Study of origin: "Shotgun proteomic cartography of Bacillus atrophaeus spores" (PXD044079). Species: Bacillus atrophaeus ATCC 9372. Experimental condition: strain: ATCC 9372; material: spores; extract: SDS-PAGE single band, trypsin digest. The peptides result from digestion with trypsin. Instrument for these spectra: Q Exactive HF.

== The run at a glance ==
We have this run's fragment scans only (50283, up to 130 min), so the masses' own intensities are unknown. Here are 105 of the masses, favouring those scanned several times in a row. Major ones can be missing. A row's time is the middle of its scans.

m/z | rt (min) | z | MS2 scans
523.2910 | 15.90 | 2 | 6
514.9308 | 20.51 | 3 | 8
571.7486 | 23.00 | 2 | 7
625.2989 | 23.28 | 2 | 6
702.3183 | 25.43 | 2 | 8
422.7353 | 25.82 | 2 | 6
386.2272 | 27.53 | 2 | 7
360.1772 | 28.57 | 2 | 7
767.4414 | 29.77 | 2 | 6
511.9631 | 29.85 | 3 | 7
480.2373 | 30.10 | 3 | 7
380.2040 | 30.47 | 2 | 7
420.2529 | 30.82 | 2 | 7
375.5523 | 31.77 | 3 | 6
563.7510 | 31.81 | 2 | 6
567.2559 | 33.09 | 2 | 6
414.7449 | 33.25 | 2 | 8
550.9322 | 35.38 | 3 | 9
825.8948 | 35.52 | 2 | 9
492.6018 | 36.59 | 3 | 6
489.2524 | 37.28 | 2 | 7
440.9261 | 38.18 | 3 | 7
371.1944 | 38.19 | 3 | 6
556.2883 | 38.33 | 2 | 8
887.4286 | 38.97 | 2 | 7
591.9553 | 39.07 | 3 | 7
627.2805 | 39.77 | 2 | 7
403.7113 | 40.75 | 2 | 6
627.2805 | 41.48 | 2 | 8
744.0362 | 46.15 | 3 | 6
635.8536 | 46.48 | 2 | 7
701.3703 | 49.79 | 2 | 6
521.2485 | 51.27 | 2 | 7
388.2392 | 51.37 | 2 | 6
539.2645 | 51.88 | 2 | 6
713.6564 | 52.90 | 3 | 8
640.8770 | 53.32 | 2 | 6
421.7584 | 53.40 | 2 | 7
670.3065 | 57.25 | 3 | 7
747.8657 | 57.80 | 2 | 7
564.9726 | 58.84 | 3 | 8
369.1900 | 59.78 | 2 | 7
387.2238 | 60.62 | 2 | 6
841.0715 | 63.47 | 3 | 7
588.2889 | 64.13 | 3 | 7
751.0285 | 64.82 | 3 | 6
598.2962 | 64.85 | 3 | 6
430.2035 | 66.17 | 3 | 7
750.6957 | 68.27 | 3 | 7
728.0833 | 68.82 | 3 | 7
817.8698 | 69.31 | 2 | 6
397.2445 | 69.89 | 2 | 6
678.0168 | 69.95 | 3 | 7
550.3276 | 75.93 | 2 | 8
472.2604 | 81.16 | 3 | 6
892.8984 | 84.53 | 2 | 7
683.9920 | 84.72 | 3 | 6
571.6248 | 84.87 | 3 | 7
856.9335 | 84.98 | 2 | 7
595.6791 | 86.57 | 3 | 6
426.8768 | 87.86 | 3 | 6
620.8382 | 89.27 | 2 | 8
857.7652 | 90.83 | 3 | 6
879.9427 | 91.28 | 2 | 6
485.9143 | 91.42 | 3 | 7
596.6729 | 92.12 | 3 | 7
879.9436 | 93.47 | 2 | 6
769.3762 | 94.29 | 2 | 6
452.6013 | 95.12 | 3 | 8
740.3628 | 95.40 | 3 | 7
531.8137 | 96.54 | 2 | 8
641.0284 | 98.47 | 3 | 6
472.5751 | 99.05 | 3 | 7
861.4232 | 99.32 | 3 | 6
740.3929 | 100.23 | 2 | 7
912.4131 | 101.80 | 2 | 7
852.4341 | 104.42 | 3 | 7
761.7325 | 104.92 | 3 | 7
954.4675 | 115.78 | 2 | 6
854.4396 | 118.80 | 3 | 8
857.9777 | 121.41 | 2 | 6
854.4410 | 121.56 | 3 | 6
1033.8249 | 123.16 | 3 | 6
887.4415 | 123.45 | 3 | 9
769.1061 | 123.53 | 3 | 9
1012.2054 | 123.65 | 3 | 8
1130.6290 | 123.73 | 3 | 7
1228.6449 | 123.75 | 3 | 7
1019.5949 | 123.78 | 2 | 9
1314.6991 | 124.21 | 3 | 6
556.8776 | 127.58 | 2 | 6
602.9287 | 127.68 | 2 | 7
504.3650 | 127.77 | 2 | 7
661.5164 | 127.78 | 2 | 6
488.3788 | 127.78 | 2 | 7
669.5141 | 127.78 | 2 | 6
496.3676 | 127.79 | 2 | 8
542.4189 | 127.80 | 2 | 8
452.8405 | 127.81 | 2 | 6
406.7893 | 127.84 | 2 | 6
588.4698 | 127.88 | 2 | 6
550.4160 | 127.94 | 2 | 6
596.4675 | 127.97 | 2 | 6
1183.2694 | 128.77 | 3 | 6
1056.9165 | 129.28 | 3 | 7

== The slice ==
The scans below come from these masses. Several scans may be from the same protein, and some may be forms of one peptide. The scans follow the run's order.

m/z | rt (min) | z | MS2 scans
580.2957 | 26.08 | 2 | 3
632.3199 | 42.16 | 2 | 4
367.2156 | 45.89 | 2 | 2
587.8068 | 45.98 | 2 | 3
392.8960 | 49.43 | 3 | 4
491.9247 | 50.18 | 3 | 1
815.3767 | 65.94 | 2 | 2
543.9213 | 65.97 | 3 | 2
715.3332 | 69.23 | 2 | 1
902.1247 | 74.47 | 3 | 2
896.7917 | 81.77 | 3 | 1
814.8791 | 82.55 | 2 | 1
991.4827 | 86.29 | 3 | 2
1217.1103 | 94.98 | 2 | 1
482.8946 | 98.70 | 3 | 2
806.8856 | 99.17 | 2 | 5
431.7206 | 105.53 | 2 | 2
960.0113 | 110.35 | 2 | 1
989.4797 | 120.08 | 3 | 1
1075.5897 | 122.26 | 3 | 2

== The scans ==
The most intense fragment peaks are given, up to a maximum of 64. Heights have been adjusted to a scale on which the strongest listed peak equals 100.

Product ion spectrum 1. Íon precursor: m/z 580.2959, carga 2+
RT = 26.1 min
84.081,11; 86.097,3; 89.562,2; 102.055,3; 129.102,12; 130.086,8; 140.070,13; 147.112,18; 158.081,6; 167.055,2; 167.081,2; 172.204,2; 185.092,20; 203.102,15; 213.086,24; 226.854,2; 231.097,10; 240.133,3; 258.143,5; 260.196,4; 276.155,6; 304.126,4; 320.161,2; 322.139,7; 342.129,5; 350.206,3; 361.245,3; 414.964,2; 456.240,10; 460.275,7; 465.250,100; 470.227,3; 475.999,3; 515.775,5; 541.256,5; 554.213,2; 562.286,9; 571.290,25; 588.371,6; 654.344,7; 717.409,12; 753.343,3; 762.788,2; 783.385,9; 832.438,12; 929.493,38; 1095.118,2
Peaks accounted for: 465.250 -> y8++, 929.493 -> y8, 571.290 -> p-H2O++, 213.086 -> b2-H2O, 147.112 -> y1, 203.102 -> a2, 717.409 -> y6, 832.438 -> y7, 129.102 -> y1-H2O, 84.081 -> imm. K-NH3, 456.240 -> y8-H2O++, 231.097 -> b2, 130.086 -> y1-NH3, 460.275 -> y4, 654.344 -> int. PDEKAL, 276.155 -> y2, 588.371 -> y5, 515.775 -> y9++, 342.129 -> int. PDE, 541.256 -> int. PDEKA, 258.143 -> y2-H2O, 753.343 -> b7-H2O, 470.227 -> int. PDEK, 102.055 -> a1, 86.097 -> imm. L/I, 350.206 -> y6-H2O++, 554.213 -> b5-H2O
Peptide candidates:
- ETPDEKALEK, 99%

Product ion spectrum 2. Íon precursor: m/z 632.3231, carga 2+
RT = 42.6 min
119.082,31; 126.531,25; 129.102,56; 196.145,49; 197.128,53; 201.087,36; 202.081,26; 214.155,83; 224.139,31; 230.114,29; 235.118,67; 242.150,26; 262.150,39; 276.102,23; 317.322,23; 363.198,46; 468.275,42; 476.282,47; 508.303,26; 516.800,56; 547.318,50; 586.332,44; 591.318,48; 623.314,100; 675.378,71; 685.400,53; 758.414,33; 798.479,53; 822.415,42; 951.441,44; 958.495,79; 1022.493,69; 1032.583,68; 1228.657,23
Peaks accounted for: 623.314 -> p-H2O++, 214.155 -> a2, 958.495 -> y9-CH4SO, 675.378 -> y6, 1022.493 -> y9, 547.318 -> y5, 476.282 -> y4, 363.198 -> y3, 822.415 -> y7, 262.150 -> y2, 201.087 -> int. AE, 758.414 -> y7-CH4SO, 224.139 -> b2-H2O, 242.150 -> b2, 276.102 -> int. M[+15.9949]Q
Peptide candidates:
- QIAEM[+15.9949]QALTSR, 99%

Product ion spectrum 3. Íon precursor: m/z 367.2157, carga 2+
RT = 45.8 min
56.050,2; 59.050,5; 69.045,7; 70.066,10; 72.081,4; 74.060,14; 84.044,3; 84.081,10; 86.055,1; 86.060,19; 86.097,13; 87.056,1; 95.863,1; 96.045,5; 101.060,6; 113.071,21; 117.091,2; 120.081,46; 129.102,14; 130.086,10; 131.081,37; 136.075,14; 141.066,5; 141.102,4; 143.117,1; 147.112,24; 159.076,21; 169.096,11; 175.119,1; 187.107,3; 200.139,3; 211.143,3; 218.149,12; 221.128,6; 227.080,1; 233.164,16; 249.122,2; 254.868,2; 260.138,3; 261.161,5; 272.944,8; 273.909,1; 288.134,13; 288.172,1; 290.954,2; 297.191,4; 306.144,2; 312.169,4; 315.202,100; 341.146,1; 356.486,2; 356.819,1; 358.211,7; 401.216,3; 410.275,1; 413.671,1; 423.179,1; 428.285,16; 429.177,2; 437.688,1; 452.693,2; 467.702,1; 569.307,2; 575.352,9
Peaks accounted for: 315.202 -> y3, 120.081 -> imm. F, 131.081 -> a2, 147.112 -> y1, 159.076 -> b2, 428.285 -> y4, 233.164 -> int. FL-CO, 129.102 -> y1-H2O, 74.060 -> imm. T, 86.097 -> imm. L/I, 288.134 -> b3-H2O, 218.149 -> y2, 169.096 -> int. PA, 70.066 -> imm. P, 84.081 -> imm. K-NH3, 130.086 -> y1-NH3, 575.352 -> y5, 358.211 -> p-H2O++, 221.128 -> int. TF-CO, 261.161 -> int. FL, 141.066 -> b2-H2O, 141.102 -> int. PA-CO, 297.191 -> y3-H2O, 200.139 -> y2-H2O, 401.216 -> b4-H2O, 211.143 -> int. LP, 249.122 -> int. TF, 306.144 -> b3, 569.307 -> b6-H2O, 410.275 -> y4-H2O
Peptide candidates:
- GTFLPAK, 99%

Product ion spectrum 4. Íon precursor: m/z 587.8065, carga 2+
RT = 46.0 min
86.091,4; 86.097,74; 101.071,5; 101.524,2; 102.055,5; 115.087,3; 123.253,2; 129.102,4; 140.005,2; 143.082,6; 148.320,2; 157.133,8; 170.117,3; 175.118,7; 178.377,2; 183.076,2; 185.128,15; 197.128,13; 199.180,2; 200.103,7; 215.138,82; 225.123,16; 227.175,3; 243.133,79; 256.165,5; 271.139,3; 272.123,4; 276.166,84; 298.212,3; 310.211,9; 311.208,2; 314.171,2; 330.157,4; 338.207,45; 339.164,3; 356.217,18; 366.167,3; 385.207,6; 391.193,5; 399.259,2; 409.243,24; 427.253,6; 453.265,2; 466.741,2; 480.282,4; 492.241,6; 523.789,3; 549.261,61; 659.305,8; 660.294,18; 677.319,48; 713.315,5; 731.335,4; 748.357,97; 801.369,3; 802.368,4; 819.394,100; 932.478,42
Peaks accounted for: 819.394 -> y8, 748.357 -> y7, 276.166 -> y2, 215.138 -> a2, 243.133 -> b2, 86.097 -> imm. L/I, 549.261 -> y5, 677.319 -> y6, 338.207 -> b3-H2O, 932.478 -> y9, 409.243 -> b4-H2O, 660.294 -> y6-NH3, 356.217 -> b3, 225.123 -> b2-H2O, 185.128 -> int. LA, 157.133 -> int. LA-CO, 659.305 -> y6-H2O, 175.118 -> y1, 200.103 -> int. AQ, 143.082 -> int. AA, 427.253 -> b4, 492.241 -> y4, 256.165 -> int. LAA, 391.193 -> y3, 102.055 -> a1, 101.071 -> imm. Q, 480.282 -> b5-H2O, 731.335 -> y7-NH3, 330.157 -> y6-H2O++, 802.368 -> y8-NH3, 339.164 -> y6++, 271.139 -> int. AAQ, 366.167 -> y7-NH3++, 227.175 -> int. LL, 115.087 -> int. AA-CO, 298.212 -> int. LLA, 466.741 -> y9++, 199.180 -> int. LL-CO, 399.259 -> a4
Peptide candidates:
- ELLAAQGTDTR, 99%

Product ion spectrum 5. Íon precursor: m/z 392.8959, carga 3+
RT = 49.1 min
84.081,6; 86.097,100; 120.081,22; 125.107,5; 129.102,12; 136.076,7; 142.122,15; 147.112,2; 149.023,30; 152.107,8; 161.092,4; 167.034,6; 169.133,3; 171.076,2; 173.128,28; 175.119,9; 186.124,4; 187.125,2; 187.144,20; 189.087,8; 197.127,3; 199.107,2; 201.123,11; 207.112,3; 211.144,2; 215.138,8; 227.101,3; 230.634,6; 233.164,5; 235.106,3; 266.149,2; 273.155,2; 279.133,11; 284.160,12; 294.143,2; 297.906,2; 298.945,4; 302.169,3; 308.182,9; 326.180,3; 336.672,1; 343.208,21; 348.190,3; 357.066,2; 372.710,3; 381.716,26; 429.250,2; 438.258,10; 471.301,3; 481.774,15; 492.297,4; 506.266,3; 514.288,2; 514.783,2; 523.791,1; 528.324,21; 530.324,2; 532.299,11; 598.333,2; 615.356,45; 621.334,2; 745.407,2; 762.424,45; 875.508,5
Peaks accounted for: 86.097 -> imm. L/I, 615.356 -> y6, 762.424 -> y7, 173.128 -> int. SL-CO, 381.716 -> y7++, 120.081 -> imm. F, 343.208 -> y3, 528.324 -> y5, 187.144 -> a2, 481.774 -> y9++, 284.160 -> b3-H2O, 532.299 -> y10++, 201.123 -> int. SL, 438.258 -> y8++, 175.119 -> y1, 308.182 -> y6++, 215.138 -> b2, 189.087 -> int. TS, 84.081 -> imm. K-NH3, 875.508 -> y8, 186.124 -> int. GK, 161.092 -> int. TS-CO, 372.710 -> y7-H2O++, 302.169 -> b3, 471.301 -> y4, 235.106 -> int. FS, 326.180 -> y3-NH3, 197.127 -> b2-H2O, 207.112 -> int. FS-CO, 348.190 -> int. SLF, 171.076 -> int. TS-H2O, 273.155 -> int. SGK, 598.333 -> y6-NH3, 429.250 -> y8-H2O++
Peptide candidates:
- LTSLFSGKPAR, 99%

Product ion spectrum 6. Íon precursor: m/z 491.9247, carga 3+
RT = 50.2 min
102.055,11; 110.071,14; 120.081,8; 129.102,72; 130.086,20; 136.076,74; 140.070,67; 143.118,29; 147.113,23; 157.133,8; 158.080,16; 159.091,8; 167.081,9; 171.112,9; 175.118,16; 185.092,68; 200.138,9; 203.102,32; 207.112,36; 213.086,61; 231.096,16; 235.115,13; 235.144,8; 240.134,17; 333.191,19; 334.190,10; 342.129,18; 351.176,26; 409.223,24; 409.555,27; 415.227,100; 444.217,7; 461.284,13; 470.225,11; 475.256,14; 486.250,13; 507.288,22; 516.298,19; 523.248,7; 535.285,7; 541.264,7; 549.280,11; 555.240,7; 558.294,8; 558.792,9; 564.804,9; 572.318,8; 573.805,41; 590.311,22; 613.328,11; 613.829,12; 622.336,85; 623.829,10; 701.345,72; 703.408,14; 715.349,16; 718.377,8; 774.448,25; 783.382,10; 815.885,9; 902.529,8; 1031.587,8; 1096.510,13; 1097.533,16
Relative to scan 1, this peptide measures about 314.18 Da heavier. Shared peaks include scan 1's b2 and y1. Shifted by that mass, divided by the ion's charge: scan 1's y4 to 774.448 (y6 here), y5 to 902.529 (y7 here), y6 to 1031.587 (y8 here), y8++ to 622.336 (y10++ here).
Peaks accounted for: 415.227 -> y10+++, 622.336 -> y10++, 129.102 -> y1-H2O, 213.086 -> b2-H2O, 573.805 -> y9++, 203.102 -> a2, 774.448 -> y6, 147.113 -> y1, 507.288 -> y8-H2O++, 130.086 -> y1-NH3, 333.191 -> y2, 516.298 -> y8++, 342.129 -> int. PDE, 231.096 -> b2, 703.408 -> y5, 486.250 -> p-NH3+++, 461.284 -> y3, 613.829 -> y10-NH3++, 613.328 -> y10-H2O++, 102.055 -> a1, 470.225 -> int. PDEK, 564.804 -> y9-H2O++, 1031.587 -> y8, 902.529 -> y7, 572.318 -> y4-H2O, 159.091 -> imm. W
Peptide candidates:
- ETPDEKALEKWK, 99%

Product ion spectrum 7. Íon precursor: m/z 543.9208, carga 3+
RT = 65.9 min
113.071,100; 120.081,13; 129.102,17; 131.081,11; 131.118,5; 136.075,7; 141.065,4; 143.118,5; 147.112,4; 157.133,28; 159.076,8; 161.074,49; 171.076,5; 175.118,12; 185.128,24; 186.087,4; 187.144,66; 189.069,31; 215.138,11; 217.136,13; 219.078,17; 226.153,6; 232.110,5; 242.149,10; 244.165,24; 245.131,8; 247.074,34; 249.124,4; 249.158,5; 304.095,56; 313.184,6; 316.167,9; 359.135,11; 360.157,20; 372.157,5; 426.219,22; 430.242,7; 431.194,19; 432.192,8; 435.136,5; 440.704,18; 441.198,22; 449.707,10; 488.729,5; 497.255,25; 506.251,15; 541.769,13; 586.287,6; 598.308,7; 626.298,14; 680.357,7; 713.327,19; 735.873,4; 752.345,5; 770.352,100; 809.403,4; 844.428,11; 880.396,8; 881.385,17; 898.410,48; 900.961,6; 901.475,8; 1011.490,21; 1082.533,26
Peaks accounted for: 770.352 -> y8, 304.095 -> b3, 161.074 -> a2, 898.410 -> y9, 247.074 -> int. MD, 189.069 -> b2, 157.133 -> int. IA-CO, 1082.533 -> y11, 497.255 -> y5, 185.128 -> int. IA, 441.198 -> y9-NH3++, 426.219 -> y4, 1011.490 -> y10, 360.157 -> int. DMI, 431.194 -> int. DMIA, 713.327 -> y7, 440.704 -> y9-H2O++, 881.385 -> y9-NH3, 219.078 -> int. MD-CO, 506.251 -> y10++, 626.298 -> y6, 541.769 -> y11++, 217.136 -> int. MI-CO, 175.118 -> y1, 449.707 -> y9++, 242.149 -> int. LQ, 316.167 -> int. MIA, 880.396 -> y9-H2O, 245.131 -> int. MI, 598.308 -> y12++, 313.184 -> int. ALQ, 435.136 -> b4, 752.345 -> y8-H2O, 186.087 -> int. QG
Peptide candidates:
- GMDMIALQGSEAGGHR, 99%

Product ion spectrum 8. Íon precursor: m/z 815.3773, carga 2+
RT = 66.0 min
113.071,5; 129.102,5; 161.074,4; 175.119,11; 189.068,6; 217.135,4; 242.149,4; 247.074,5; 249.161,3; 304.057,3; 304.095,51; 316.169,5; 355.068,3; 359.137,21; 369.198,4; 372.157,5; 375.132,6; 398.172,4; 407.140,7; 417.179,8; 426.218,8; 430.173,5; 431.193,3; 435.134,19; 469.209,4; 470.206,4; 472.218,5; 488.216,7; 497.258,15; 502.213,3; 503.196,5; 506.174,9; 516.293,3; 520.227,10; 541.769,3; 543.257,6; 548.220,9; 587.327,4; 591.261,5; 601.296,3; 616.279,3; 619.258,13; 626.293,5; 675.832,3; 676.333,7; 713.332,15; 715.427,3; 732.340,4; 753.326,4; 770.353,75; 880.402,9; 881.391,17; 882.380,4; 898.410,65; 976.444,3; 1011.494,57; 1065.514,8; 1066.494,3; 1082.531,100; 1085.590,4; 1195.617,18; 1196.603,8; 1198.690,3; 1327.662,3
Same neutral mass as scan 7, at another charge and at about the same time. Recurring here: that scan's y5, y6, y7, y8, y9, y10, y11 and y11++.
Peaks accounted for: 1082.531 -> y11, 770.353 -> y8, 898.410 -> y9, 1011.494 -> y10, 304.095 -> b3, 435.134 -> b4, 1195.617 -> y12, 881.391 -> y9-NH3, 713.332 -> y7, 497.258 -> y5, 619.258 -> b6, 175.119 -> y1, 520.227 -> a5, 880.402 -> y9-H2O, 548.220 -> b5, 1065.514 -> y11-NH3, 426.218 -> y4, 407.140 -> a4, 189.068 -> b2, 247.074 -> int. MD, 591.261 -> a6, 626.293 -> y6, 316.169 -> int. MIA, 161.074 -> a2, 242.149 -> int. LQ, 753.326 -> y8-NH3, 732.340 -> b7, 369.198 -> y3, 431.193 -> int. DMIA, 541.769 -> y11++
Peptide candidates:
- GMDMIALQGSEAGGHR, 99%

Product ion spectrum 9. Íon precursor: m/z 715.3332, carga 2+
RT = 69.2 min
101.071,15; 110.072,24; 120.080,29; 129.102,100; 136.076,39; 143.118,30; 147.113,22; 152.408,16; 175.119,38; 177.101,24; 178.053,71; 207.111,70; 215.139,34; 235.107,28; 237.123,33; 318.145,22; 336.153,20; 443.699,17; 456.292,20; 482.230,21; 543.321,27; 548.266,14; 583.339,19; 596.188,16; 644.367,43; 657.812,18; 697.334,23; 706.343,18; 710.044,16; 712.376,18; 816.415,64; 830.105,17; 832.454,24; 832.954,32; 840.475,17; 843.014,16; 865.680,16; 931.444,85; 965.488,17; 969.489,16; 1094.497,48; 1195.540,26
Peaks accounted for: 931.444 -> y9, 207.111 -> a2, 816.415 -> y8, 1094.497 -> y10, 644.367 -> y6, 136.076 -> imm. Y, 175.119 -> y1, 120.080 -> imm. F, 235.107 -> b2, 543.321 -> y5, 1195.540 -> y11, 318.145 -> b3-H2O, 336.153 -> b3, 456.292 -> y4
Peptide candidates:
- SFTYDGDTSPAIR, 99%

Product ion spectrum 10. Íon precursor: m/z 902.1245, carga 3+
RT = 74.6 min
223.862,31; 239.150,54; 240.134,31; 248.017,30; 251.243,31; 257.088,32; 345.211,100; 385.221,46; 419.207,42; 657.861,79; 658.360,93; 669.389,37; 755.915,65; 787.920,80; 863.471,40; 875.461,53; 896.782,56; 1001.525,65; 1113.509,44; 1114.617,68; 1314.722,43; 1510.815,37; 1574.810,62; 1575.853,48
Peaks accounted for: 658.360 -> y11++ iso1, 787.920 -> y13++, 657.861 -> y11++, 1574.810 -> y13, 239.150 -> b2-H2O, 385.221 -> b3, 1113.509 -> b10-NH3, 1314.722 -> y11, 419.207 -> y3, 240.134 -> b2-NH3
Peptide candidates:
- QKQSEEADTLPYPLQNTLTKPM[+15.9949]R, 60%

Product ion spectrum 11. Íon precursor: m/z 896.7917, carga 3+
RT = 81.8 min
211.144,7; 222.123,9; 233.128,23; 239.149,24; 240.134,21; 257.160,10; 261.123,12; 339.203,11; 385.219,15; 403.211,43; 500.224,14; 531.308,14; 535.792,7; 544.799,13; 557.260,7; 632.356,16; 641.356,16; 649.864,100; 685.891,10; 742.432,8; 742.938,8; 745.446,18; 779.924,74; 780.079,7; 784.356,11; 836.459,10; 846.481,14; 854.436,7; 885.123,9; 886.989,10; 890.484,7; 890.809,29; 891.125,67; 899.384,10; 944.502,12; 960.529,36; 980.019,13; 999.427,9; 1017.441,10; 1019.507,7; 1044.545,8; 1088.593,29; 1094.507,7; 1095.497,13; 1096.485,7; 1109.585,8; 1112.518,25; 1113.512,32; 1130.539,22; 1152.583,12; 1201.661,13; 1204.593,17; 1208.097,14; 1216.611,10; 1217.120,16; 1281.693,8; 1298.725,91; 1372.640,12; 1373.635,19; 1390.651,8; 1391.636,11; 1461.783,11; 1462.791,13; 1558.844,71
Peaks accounted for: 649.864 -> y11++, 1298.725 -> y11, 779.924 -> y13++, 1558.844 -> y13, 891.125 -> p-NH3+++, 403.211 -> y3, 960.529 -> y8, 1113.512 -> b10-NH3, 1088.593 -> y9, 1112.518 -> b10-H2O, 239.149 -> b2-H2O, 233.128 -> int. PY-CO, 1130.539 -> b10, 240.134 -> b2-NH3, 1373.635 -> b12-NH3, 745.446 -> y6, 632.356 -> y5, 1217.120 -> y21++ iso1, 641.356 -> y11-NH3++, 385.219 -> b3, 531.308 -> y4, 1208.097 -> y21-NH3++, 500.224 -> b9-H2O++, 846.481 -> y7, 1201.661 -> y10, 980.019 -> y17++, 1462.791 -> y12 iso1, 544.799 -> y9++, 261.123 -> int. PY, 944.502 -> y16++, 1372.640 -> b12-H2O, 1152.583 -> y20++, 784.356 -> b7-NH3, 1461.783 -> y12, 339.203 -> int. PLQ, 899.384 -> b8-NH3, 257.160 -> b2, 836.459 -> y14++, 886.989 -> y15++, 1216.611 -> y21++, 1017.441 -> b9, 999.427 -> b9-H2O, 1044.545 -> y18++, 1281.693 -> y11-NH3, 1390.651 -> b12, 535.792 -> y9-H2O++, 211.144 -> int. LP, 557.260 -> b10-NH3++
Peptide candidates:
- QKQSEEADTLPYPLQNTLTKPMR, 99%

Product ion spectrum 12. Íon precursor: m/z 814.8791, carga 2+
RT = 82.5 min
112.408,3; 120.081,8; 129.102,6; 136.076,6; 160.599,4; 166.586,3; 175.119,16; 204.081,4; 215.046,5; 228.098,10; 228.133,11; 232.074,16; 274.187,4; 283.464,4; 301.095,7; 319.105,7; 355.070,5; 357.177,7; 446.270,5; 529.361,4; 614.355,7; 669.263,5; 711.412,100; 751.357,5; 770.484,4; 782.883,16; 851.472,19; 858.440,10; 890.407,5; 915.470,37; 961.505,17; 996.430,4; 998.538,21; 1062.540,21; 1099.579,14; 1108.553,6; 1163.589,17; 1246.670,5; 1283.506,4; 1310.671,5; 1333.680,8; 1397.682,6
Peaks accounted for: 711.412 -> y7, 915.470 -> y9, 1062.540 -> y10, 998.538 -> y10-CH4SO, 851.472 -> y9-CH4SO, 1163.589 -> y11, 232.074 -> b2, 175.119 -> y1, 782.883 -> p-CH4SO++, 1099.579 -> y11-CH4SO, 858.440 -> y8, 1333.680 -> y13-CH4SO, 120.081 -> imm. F, 319.105 -> b3, 301.095 -> b3-H2O, 614.355 -> y6, 1397.682 -> y13, 446.270 -> y4, 1310.671 -> y12, 204.081 -> a2, 274.187 -> y2
Peptide candidates:
- AC[+57.0215]SFTFGM[+15.9949]PPAATVR, 99%

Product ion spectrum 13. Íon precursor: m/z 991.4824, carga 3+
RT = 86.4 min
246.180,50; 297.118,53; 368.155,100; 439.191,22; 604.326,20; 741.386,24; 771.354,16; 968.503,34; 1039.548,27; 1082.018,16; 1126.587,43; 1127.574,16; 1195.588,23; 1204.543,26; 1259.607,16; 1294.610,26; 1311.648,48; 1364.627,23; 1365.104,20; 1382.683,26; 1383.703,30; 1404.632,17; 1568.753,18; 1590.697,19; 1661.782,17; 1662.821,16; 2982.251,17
Peaks accounted for: 368.155 -> b4, 297.118 -> b3, 246.180 -> y2, 1311.648 -> y14, 1126.587 -> y12, 968.503 -> y10, 1039.548 -> y11, 1382.683 -> y15, 1204.543 -> b12, 1294.610 -> y26-NH3++, 741.386 -> y7, 439.191 -> b5, 604.326 -> y6, 1568.753 -> y16, 1661.782 -> b16, 1404.632 -> b14
Peptide candidates:
- [-17.0265]-QNAAAQQDSGHISLWAGQSAGGLHAATDVK, 90%

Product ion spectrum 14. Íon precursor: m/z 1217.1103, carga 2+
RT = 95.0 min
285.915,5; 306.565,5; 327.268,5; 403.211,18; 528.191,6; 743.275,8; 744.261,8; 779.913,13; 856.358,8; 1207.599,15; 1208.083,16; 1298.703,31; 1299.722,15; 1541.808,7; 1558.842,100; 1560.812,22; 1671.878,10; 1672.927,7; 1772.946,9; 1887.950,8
Peaks accounted for: 1298.703 -> y11, 403.211 -> y3, 1208.083 -> p-NH3++, 1207.599 -> p-H2O++, 779.913 -> y13++, 1772.946 -> y15, 744.261 -> b7-NH3, 1887.950 -> y16, 856.358 -> b8-H2O, 743.275 -> b7-H2O, 1541.808 -> y13-NH3, 528.191 -> b5-NH3
Peptide candidates:
- QSEEADTLPYPLQNTLTKPMR with an M+1 precursor, 60%

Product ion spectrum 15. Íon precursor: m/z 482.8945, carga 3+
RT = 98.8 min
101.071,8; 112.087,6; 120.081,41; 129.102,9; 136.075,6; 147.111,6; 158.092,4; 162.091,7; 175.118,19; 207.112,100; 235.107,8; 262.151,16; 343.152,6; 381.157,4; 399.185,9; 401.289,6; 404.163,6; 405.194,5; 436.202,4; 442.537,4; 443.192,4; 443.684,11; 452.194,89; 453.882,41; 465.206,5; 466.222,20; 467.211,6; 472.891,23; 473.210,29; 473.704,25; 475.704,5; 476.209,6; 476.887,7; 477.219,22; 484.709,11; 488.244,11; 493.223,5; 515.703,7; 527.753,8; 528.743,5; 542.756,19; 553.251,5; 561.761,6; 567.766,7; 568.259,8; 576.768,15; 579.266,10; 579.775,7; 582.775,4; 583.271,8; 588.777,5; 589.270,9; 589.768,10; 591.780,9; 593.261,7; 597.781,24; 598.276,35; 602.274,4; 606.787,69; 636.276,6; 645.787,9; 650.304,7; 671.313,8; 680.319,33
Peaks accounted for: 207.112 -> a2, 606.787 -> y10++, 453.882 -> y11+++, 120.081 -> imm. F, 598.276 -> y10-NH3++, 680.319 -> y11++, 597.781 -> y10-H2O++, 477.219 -> p-NH3+++, 542.756 -> y9++, 175.118 -> y1, 262.151 -> y2, 484.709 -> y8-NH3++, 235.107 -> b2, 671.313 -> y11-H2O++, 101.071 -> imm. Q, 476.887 -> p-H2O+++, 112.087 -> imm. R-NH3, 493.223 -> y8++, 158.092 -> y1-NH3, 436.202 -> y7++
Peptide candidates:
- SFQVNVFVPESR plus a calcium ion in place of two protons (+37.947 Da), site not determined, 90%

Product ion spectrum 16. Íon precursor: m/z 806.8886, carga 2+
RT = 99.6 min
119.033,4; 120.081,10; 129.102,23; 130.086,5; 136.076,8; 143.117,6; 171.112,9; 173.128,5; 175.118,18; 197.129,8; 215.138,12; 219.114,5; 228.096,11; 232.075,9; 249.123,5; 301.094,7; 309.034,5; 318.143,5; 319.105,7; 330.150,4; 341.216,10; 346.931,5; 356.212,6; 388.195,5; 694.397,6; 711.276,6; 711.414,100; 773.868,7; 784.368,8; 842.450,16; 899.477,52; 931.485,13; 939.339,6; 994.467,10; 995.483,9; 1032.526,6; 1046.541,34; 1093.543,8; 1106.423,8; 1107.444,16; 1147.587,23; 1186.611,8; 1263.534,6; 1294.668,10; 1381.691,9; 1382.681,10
Compared with scan 12, this peptide measures about 15.98 Da lighter. Shared peaks include scan 12's b2, b3, y1 and y7. Shifted by that mass: that scan's y8 to 842.450, y9 to 899.477, y10 to 1046.541, y11 to 1147.587, y12 to 1294.668.
Peaks accounted for: 711.414 -> y7, 899.477 -> y9, 1046.541 -> y10, 1147.587 -> y11, 175.118 -> y1, 842.450 -> y8, 120.081 -> imm. F, 1294.668 -> y12, 1381.691 -> y13, 232.075 -> b2, 319.105 -> b3, 301.094 -> b3-H2O, 356.212 -> y7++, 694.397 -> y7-NH3, 249.123 -> int. FT
Peptide candidates:
- AC[+57.0215]SFTFGMPPAATVR, 90%

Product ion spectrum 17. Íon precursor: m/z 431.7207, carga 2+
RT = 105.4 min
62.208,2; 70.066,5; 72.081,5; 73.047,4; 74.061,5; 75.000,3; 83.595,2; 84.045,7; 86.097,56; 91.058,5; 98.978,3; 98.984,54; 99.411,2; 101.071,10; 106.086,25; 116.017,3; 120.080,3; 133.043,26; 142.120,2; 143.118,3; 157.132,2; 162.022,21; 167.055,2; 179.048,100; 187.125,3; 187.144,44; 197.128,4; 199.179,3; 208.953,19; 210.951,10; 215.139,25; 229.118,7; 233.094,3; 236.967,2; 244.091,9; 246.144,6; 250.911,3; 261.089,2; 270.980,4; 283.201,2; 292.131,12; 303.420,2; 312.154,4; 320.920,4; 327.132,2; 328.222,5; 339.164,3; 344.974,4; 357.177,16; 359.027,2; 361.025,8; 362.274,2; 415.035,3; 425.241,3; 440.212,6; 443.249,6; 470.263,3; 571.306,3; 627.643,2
Peaks accounted for: 179.048 -> y1, 86.097 -> imm. L/I, 187.144 -> a2, 133.043 -> imm. C(cam), 215.139 -> b2, 357.177 -> int. LDQ, 292.131 -> y2, 101.071 -> imm. Q, 244.091 -> int. DQ, 84.045 -> imm. Q-NH3, 229.118 -> int. LD, 443.249 -> b4, 328.222 -> b3, 74.061 -> a1, 197.128 -> b2-H2O, 470.263 -> int. LLDQ, 571.306 -> b5, 425.241 -> b4-H2O
Peptide candidates:
- TLLDQLC[+57.0215], 99%

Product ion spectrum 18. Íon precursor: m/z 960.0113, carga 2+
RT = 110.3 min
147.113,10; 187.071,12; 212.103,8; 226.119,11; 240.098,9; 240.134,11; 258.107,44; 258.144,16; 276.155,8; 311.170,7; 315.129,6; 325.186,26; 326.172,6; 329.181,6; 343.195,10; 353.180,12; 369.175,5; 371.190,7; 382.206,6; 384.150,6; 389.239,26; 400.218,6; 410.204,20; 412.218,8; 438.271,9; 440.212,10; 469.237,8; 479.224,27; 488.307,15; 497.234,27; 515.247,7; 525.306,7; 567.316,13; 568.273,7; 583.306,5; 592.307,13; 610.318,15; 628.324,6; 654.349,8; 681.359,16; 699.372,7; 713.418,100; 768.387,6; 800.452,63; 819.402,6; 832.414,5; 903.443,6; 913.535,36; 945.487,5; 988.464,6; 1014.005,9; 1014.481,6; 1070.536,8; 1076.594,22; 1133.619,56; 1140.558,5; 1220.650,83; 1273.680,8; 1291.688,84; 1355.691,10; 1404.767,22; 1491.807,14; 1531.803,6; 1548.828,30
Peaks accounted for: 713.418 -> y6, 1291.688 -> y12, 1220.650 -> y11, 800.452 -> y7, 1133.619 -> y10, 258.107 -> b3, 913.535 -> y8, 1548.828 -> y15, 497.234 -> b6-H2O, 389.239 -> y3, 325.186 -> int. PQV, 1404.767 -> y13, 1076.594 -> y9, 410.204 -> b5-H2O, 258.144 -> y2-H2O, 681.359 -> b8-H2O, 610.318 -> b7-H2O, 488.307 -> y4, 1491.807 -> y14, 567.316 -> y10++, 187.071 -> b2, 353.180 -> b4-H2O, 226.119 -> int. PQ, 147.113 -> y1, 343.195 -> a4, 240.098 -> b3-H2O, 438.271 -> int. PQVL, 1273.680 -> y12-H2O, 412.218 -> int. SPQV, 276.155 -> y2, 371.190 -> b4, 515.247 -> b6, 699.372 -> b8, 988.464 -> b11-H2O, 768.387 -> b9-H2O, 329.181 -> int. ALGS, 1531.803 -> y15-NH3, 628.324 -> b7
Peptide candidates:
- EGALGSLASGYLSPQVLEK, 99%

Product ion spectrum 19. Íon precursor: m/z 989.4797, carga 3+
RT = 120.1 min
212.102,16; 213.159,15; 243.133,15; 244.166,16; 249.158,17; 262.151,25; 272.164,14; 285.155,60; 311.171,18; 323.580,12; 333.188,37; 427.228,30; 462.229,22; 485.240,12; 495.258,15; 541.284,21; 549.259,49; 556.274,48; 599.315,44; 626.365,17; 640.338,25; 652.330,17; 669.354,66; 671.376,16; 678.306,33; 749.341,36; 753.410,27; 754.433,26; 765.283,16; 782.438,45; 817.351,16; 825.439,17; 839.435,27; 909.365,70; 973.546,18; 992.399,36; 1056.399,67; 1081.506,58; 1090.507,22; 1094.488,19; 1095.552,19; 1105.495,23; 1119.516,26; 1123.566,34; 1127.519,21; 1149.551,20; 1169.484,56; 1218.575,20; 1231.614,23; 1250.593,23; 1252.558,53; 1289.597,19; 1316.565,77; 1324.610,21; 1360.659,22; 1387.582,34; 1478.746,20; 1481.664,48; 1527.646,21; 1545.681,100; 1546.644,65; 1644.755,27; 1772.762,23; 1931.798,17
Peaks accounted for: 1545.681 -> y14, 1316.565 -> y11, 909.365 -> y8, 1056.399 -> y9, 669.354 -> b7, 285.155 -> b3, 1169.484 -> y10, 1252.558 -> y11-CH4SO, 549.259 -> y5, 556.274 -> b6, 1481.664 -> y14-CH4SO, 782.438 -> b8, 333.188 -> y3, 749.341 -> y7, 1387.582 -> y12, 678.306 -> y6, 427.228 -> b5, 1644.755 -> y15, 262.151 -> y2, 1105.495 -> y10-CH4SO, 1772.762 -> y16, 462.229 -> y4, 1527.646 -> y14-H2O, 1149.551 -> y22++, 652.330 -> b7-NH3, 243.133 -> int. EI
Peptide candidates:
- GVQAAEILGAQGVQVGTAFLM[+15.9949]C[+57.0215]AESEASR, 99%

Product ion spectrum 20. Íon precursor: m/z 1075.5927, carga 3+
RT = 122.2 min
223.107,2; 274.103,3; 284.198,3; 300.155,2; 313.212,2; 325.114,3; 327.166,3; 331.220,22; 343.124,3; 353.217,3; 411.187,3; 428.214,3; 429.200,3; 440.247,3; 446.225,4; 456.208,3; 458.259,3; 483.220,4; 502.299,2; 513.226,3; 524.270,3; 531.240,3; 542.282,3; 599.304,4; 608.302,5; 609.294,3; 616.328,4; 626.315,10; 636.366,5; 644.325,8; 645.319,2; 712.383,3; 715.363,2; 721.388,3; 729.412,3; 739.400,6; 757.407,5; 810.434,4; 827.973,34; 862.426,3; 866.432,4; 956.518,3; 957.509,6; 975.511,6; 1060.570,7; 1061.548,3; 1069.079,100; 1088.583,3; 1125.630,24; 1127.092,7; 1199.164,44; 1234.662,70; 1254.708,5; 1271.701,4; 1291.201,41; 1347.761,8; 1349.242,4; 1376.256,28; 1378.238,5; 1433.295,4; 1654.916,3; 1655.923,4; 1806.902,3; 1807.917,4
Peaks accounted for: 1069.079 -> y21++, 1234.662 -> y24++, 1199.164 -> y23++, 1291.201 -> y25++, 827.973 -> y16++, 1376.256 -> y27++, 1125.630 -> y22++, 331.220 -> y2, 626.315 -> b7-H2O, 1347.761 -> y26++, 644.325 -> b7, 1060.570 -> y21-NH3++, 739.400 -> b8-H2O, 975.511 -> b10, 957.509 -> b10-H2O, 1254.708 -> y12-NH3, 757.407 -> b8, 636.366 -> y12++, 483.220 -> int. PQAAD, 616.328 -> a7, 1271.701 -> y12, 1655.923 -> y16 iso1, 810.434 -> b9-H2O, 513.226 -> b6-H2O, 456.208 -> b5-H2O, 343.124 -> b4-H2O, 1654.916 -> y16, 729.412 -> a8, 531.240 -> b6, 274.103 -> b3, 1088.583 -> b11, 956.518 -> y19++, 284.198 -> int. LGL, 313.212 -> y2-H2O
Peptide candidates:
- GESSLGLIAFIPQAADAVNVPVIAAGGIFDRR, 90%

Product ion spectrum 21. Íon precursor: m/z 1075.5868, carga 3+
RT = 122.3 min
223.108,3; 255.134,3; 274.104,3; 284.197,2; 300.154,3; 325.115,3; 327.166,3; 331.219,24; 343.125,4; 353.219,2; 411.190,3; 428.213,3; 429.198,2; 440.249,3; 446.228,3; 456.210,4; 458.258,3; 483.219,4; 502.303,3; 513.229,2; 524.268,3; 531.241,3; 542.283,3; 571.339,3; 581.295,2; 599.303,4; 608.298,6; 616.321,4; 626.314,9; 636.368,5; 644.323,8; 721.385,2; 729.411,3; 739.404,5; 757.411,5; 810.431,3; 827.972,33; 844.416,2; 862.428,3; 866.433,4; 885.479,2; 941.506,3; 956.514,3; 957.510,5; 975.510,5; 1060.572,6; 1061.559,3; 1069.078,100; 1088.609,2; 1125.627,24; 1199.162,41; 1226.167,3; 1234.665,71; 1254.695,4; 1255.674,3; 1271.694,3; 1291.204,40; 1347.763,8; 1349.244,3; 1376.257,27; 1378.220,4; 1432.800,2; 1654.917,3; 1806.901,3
Same precursor as scan 20 and at about the same time. The peaks in common include scan 20's y19++, y21++, y22++, y23++, y24++, y25++, y26++ and y27++.
Peaks accounted for: 1069.078 -> y21++, 1234.665 -> y24++, 1199.162 -> y23++, 1291.204 -> y25++, 827.972 -> y16++, 1376.257 -> y27++, 331.219 -> y2, 1125.627 -> y22++, 626.314 -> b7-H2O, 1347.763 -> y26++, 644.323 -> b7, 1060.572 -> y21-NH3++, 957.510 -> b10-H2O, 975.510 -> b10, 757.411 -> b8, 739.404 -> b8-H2O, 636.368 -> y12++, 1254.695 -> y12-NH3, 483.219 -> int. PQAAD, 343.125 -> b4-H2O, 456.210 -> b5-H2O, 274.104 -> b3, 1654.917 -> y16, 729.411 -> a8, 531.241 -> b6, 956.514 -> y19++, 810.431 -> b9-H2O, 1226.167 -> y24-NH3++, 1432.800 -> y28++, 885.479 -> y17++, 284.197 -> int. LGL, 513.229 -> b6-H2O, 1088.609 -> b11
Peptide candidates:
- GESSLGLIAFIPQAADAVNVPVIAAGGIFDRR, 90%

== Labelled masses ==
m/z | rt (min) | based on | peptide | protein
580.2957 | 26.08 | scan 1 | ETPDEKALEK | Probable nitronate monooxygenase (A0ABN3ZDC5)
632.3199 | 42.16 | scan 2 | QIAEM[+15.9949]QALTSR | Probable nitronate monooxygenase (A0ABN3ZDC5)
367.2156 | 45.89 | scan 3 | GTFLPAK | Probable nitronate monooxygenase (A0ABN3ZDC5)
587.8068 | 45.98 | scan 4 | ELLAAQGTDTR | Probable nitronate monooxygenase (A0ABN3ZDC5)
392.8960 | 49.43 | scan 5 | LTSLFSGKPAR | Probable nitronate monooxygenase (A0ABN3ZDC5)
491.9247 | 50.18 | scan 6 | ETPDEKALEKWK | Probable nitronate monooxygenase (A0ABN3ZDC5)
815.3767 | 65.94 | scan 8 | GMDMIALQGSEAGGHR | Probable nitronate monooxygenase (A0ABN3ZDC5)
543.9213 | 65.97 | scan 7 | GMDMIALQGSEAGGHR | Probable nitronate monooxygenase (A0ABN3ZDC5)
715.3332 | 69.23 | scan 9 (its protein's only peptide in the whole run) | SFTYDGDTSPAIR | ATP-dependent helicase (A0ABM5LXQ0) (rests on one peptide)
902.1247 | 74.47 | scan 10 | QKQSEEADTLPYPLQNTLTKPM[+15.9949]R (uncertain) | Probable nitronate monooxygenase (A0ABN3ZDC5), if the peptide is right
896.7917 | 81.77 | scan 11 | QKQSEEADTLPYPLQNTLTKPMR | Probable nitronate monooxygenase (A0ABN3ZDC5)
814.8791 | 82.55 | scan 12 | AC[+57.0215]SFTFGM[+15.9949]PPAATVR | Probable nitronate monooxygenase (A0ABN3ZDC5)
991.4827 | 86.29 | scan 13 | [-17.0265]-QNAAAQQDSGHISLWAGQSAGGLHAATDVK | Probable nitronate monooxygenase (A0ABN3ZDC5)
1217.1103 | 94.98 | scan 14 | QSEEADTLPYPLQNTLTKPMR with an M+1 precursor (uncertain) | Probable nitronate monooxygenase (A0ABN3ZDC5), if the peptide is right
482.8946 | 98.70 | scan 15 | SFQVNVFVPESR plus a calcium ion in place of two protons (+37.947 Da), site not determined | Probable nitronate monooxygenase (A0ABN3ZDC5)
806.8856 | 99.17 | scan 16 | AC[+57.0215]SFTFGMPPAATVR | Probable nitronate monooxygenase (A0ABN3ZDC5)
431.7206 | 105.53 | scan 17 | TLLDQLC[+57.0215] | Probable nitronate monooxygenase (A0ABN3ZDC5)
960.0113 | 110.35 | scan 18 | EGALGSLASGYLSPQVLEK | Probable nitronate monooxygenase (A0ABN3ZDC5)
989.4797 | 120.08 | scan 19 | GVQAAEILGAQGVQVGTAFLM[+15.9949]C[+57.0215]AESEASR | Probable nitronate monooxygenase (A0ABN3ZDC5)
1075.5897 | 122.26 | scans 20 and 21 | GESSLGLIAFIPQAADAVNVPVIAAGGIFDRR | Probable nitronate monooxygenase (A0ABN3ZDC5)

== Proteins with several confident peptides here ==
- Scans 1, 2, 3, 4, 5, 6, 7, 8, 11, 12, 13, 15, 16, 17, 18, 19, 20 and 21: 15 peptides of Probable nitronate monooxygenase (BATR1942_13470, A0ABN3ZDC5). These scans cover residues 35-88, 124-138, 164-247, 252-273 and 282-341 of its 341 residues. Scans 10 and 14 may belong here too.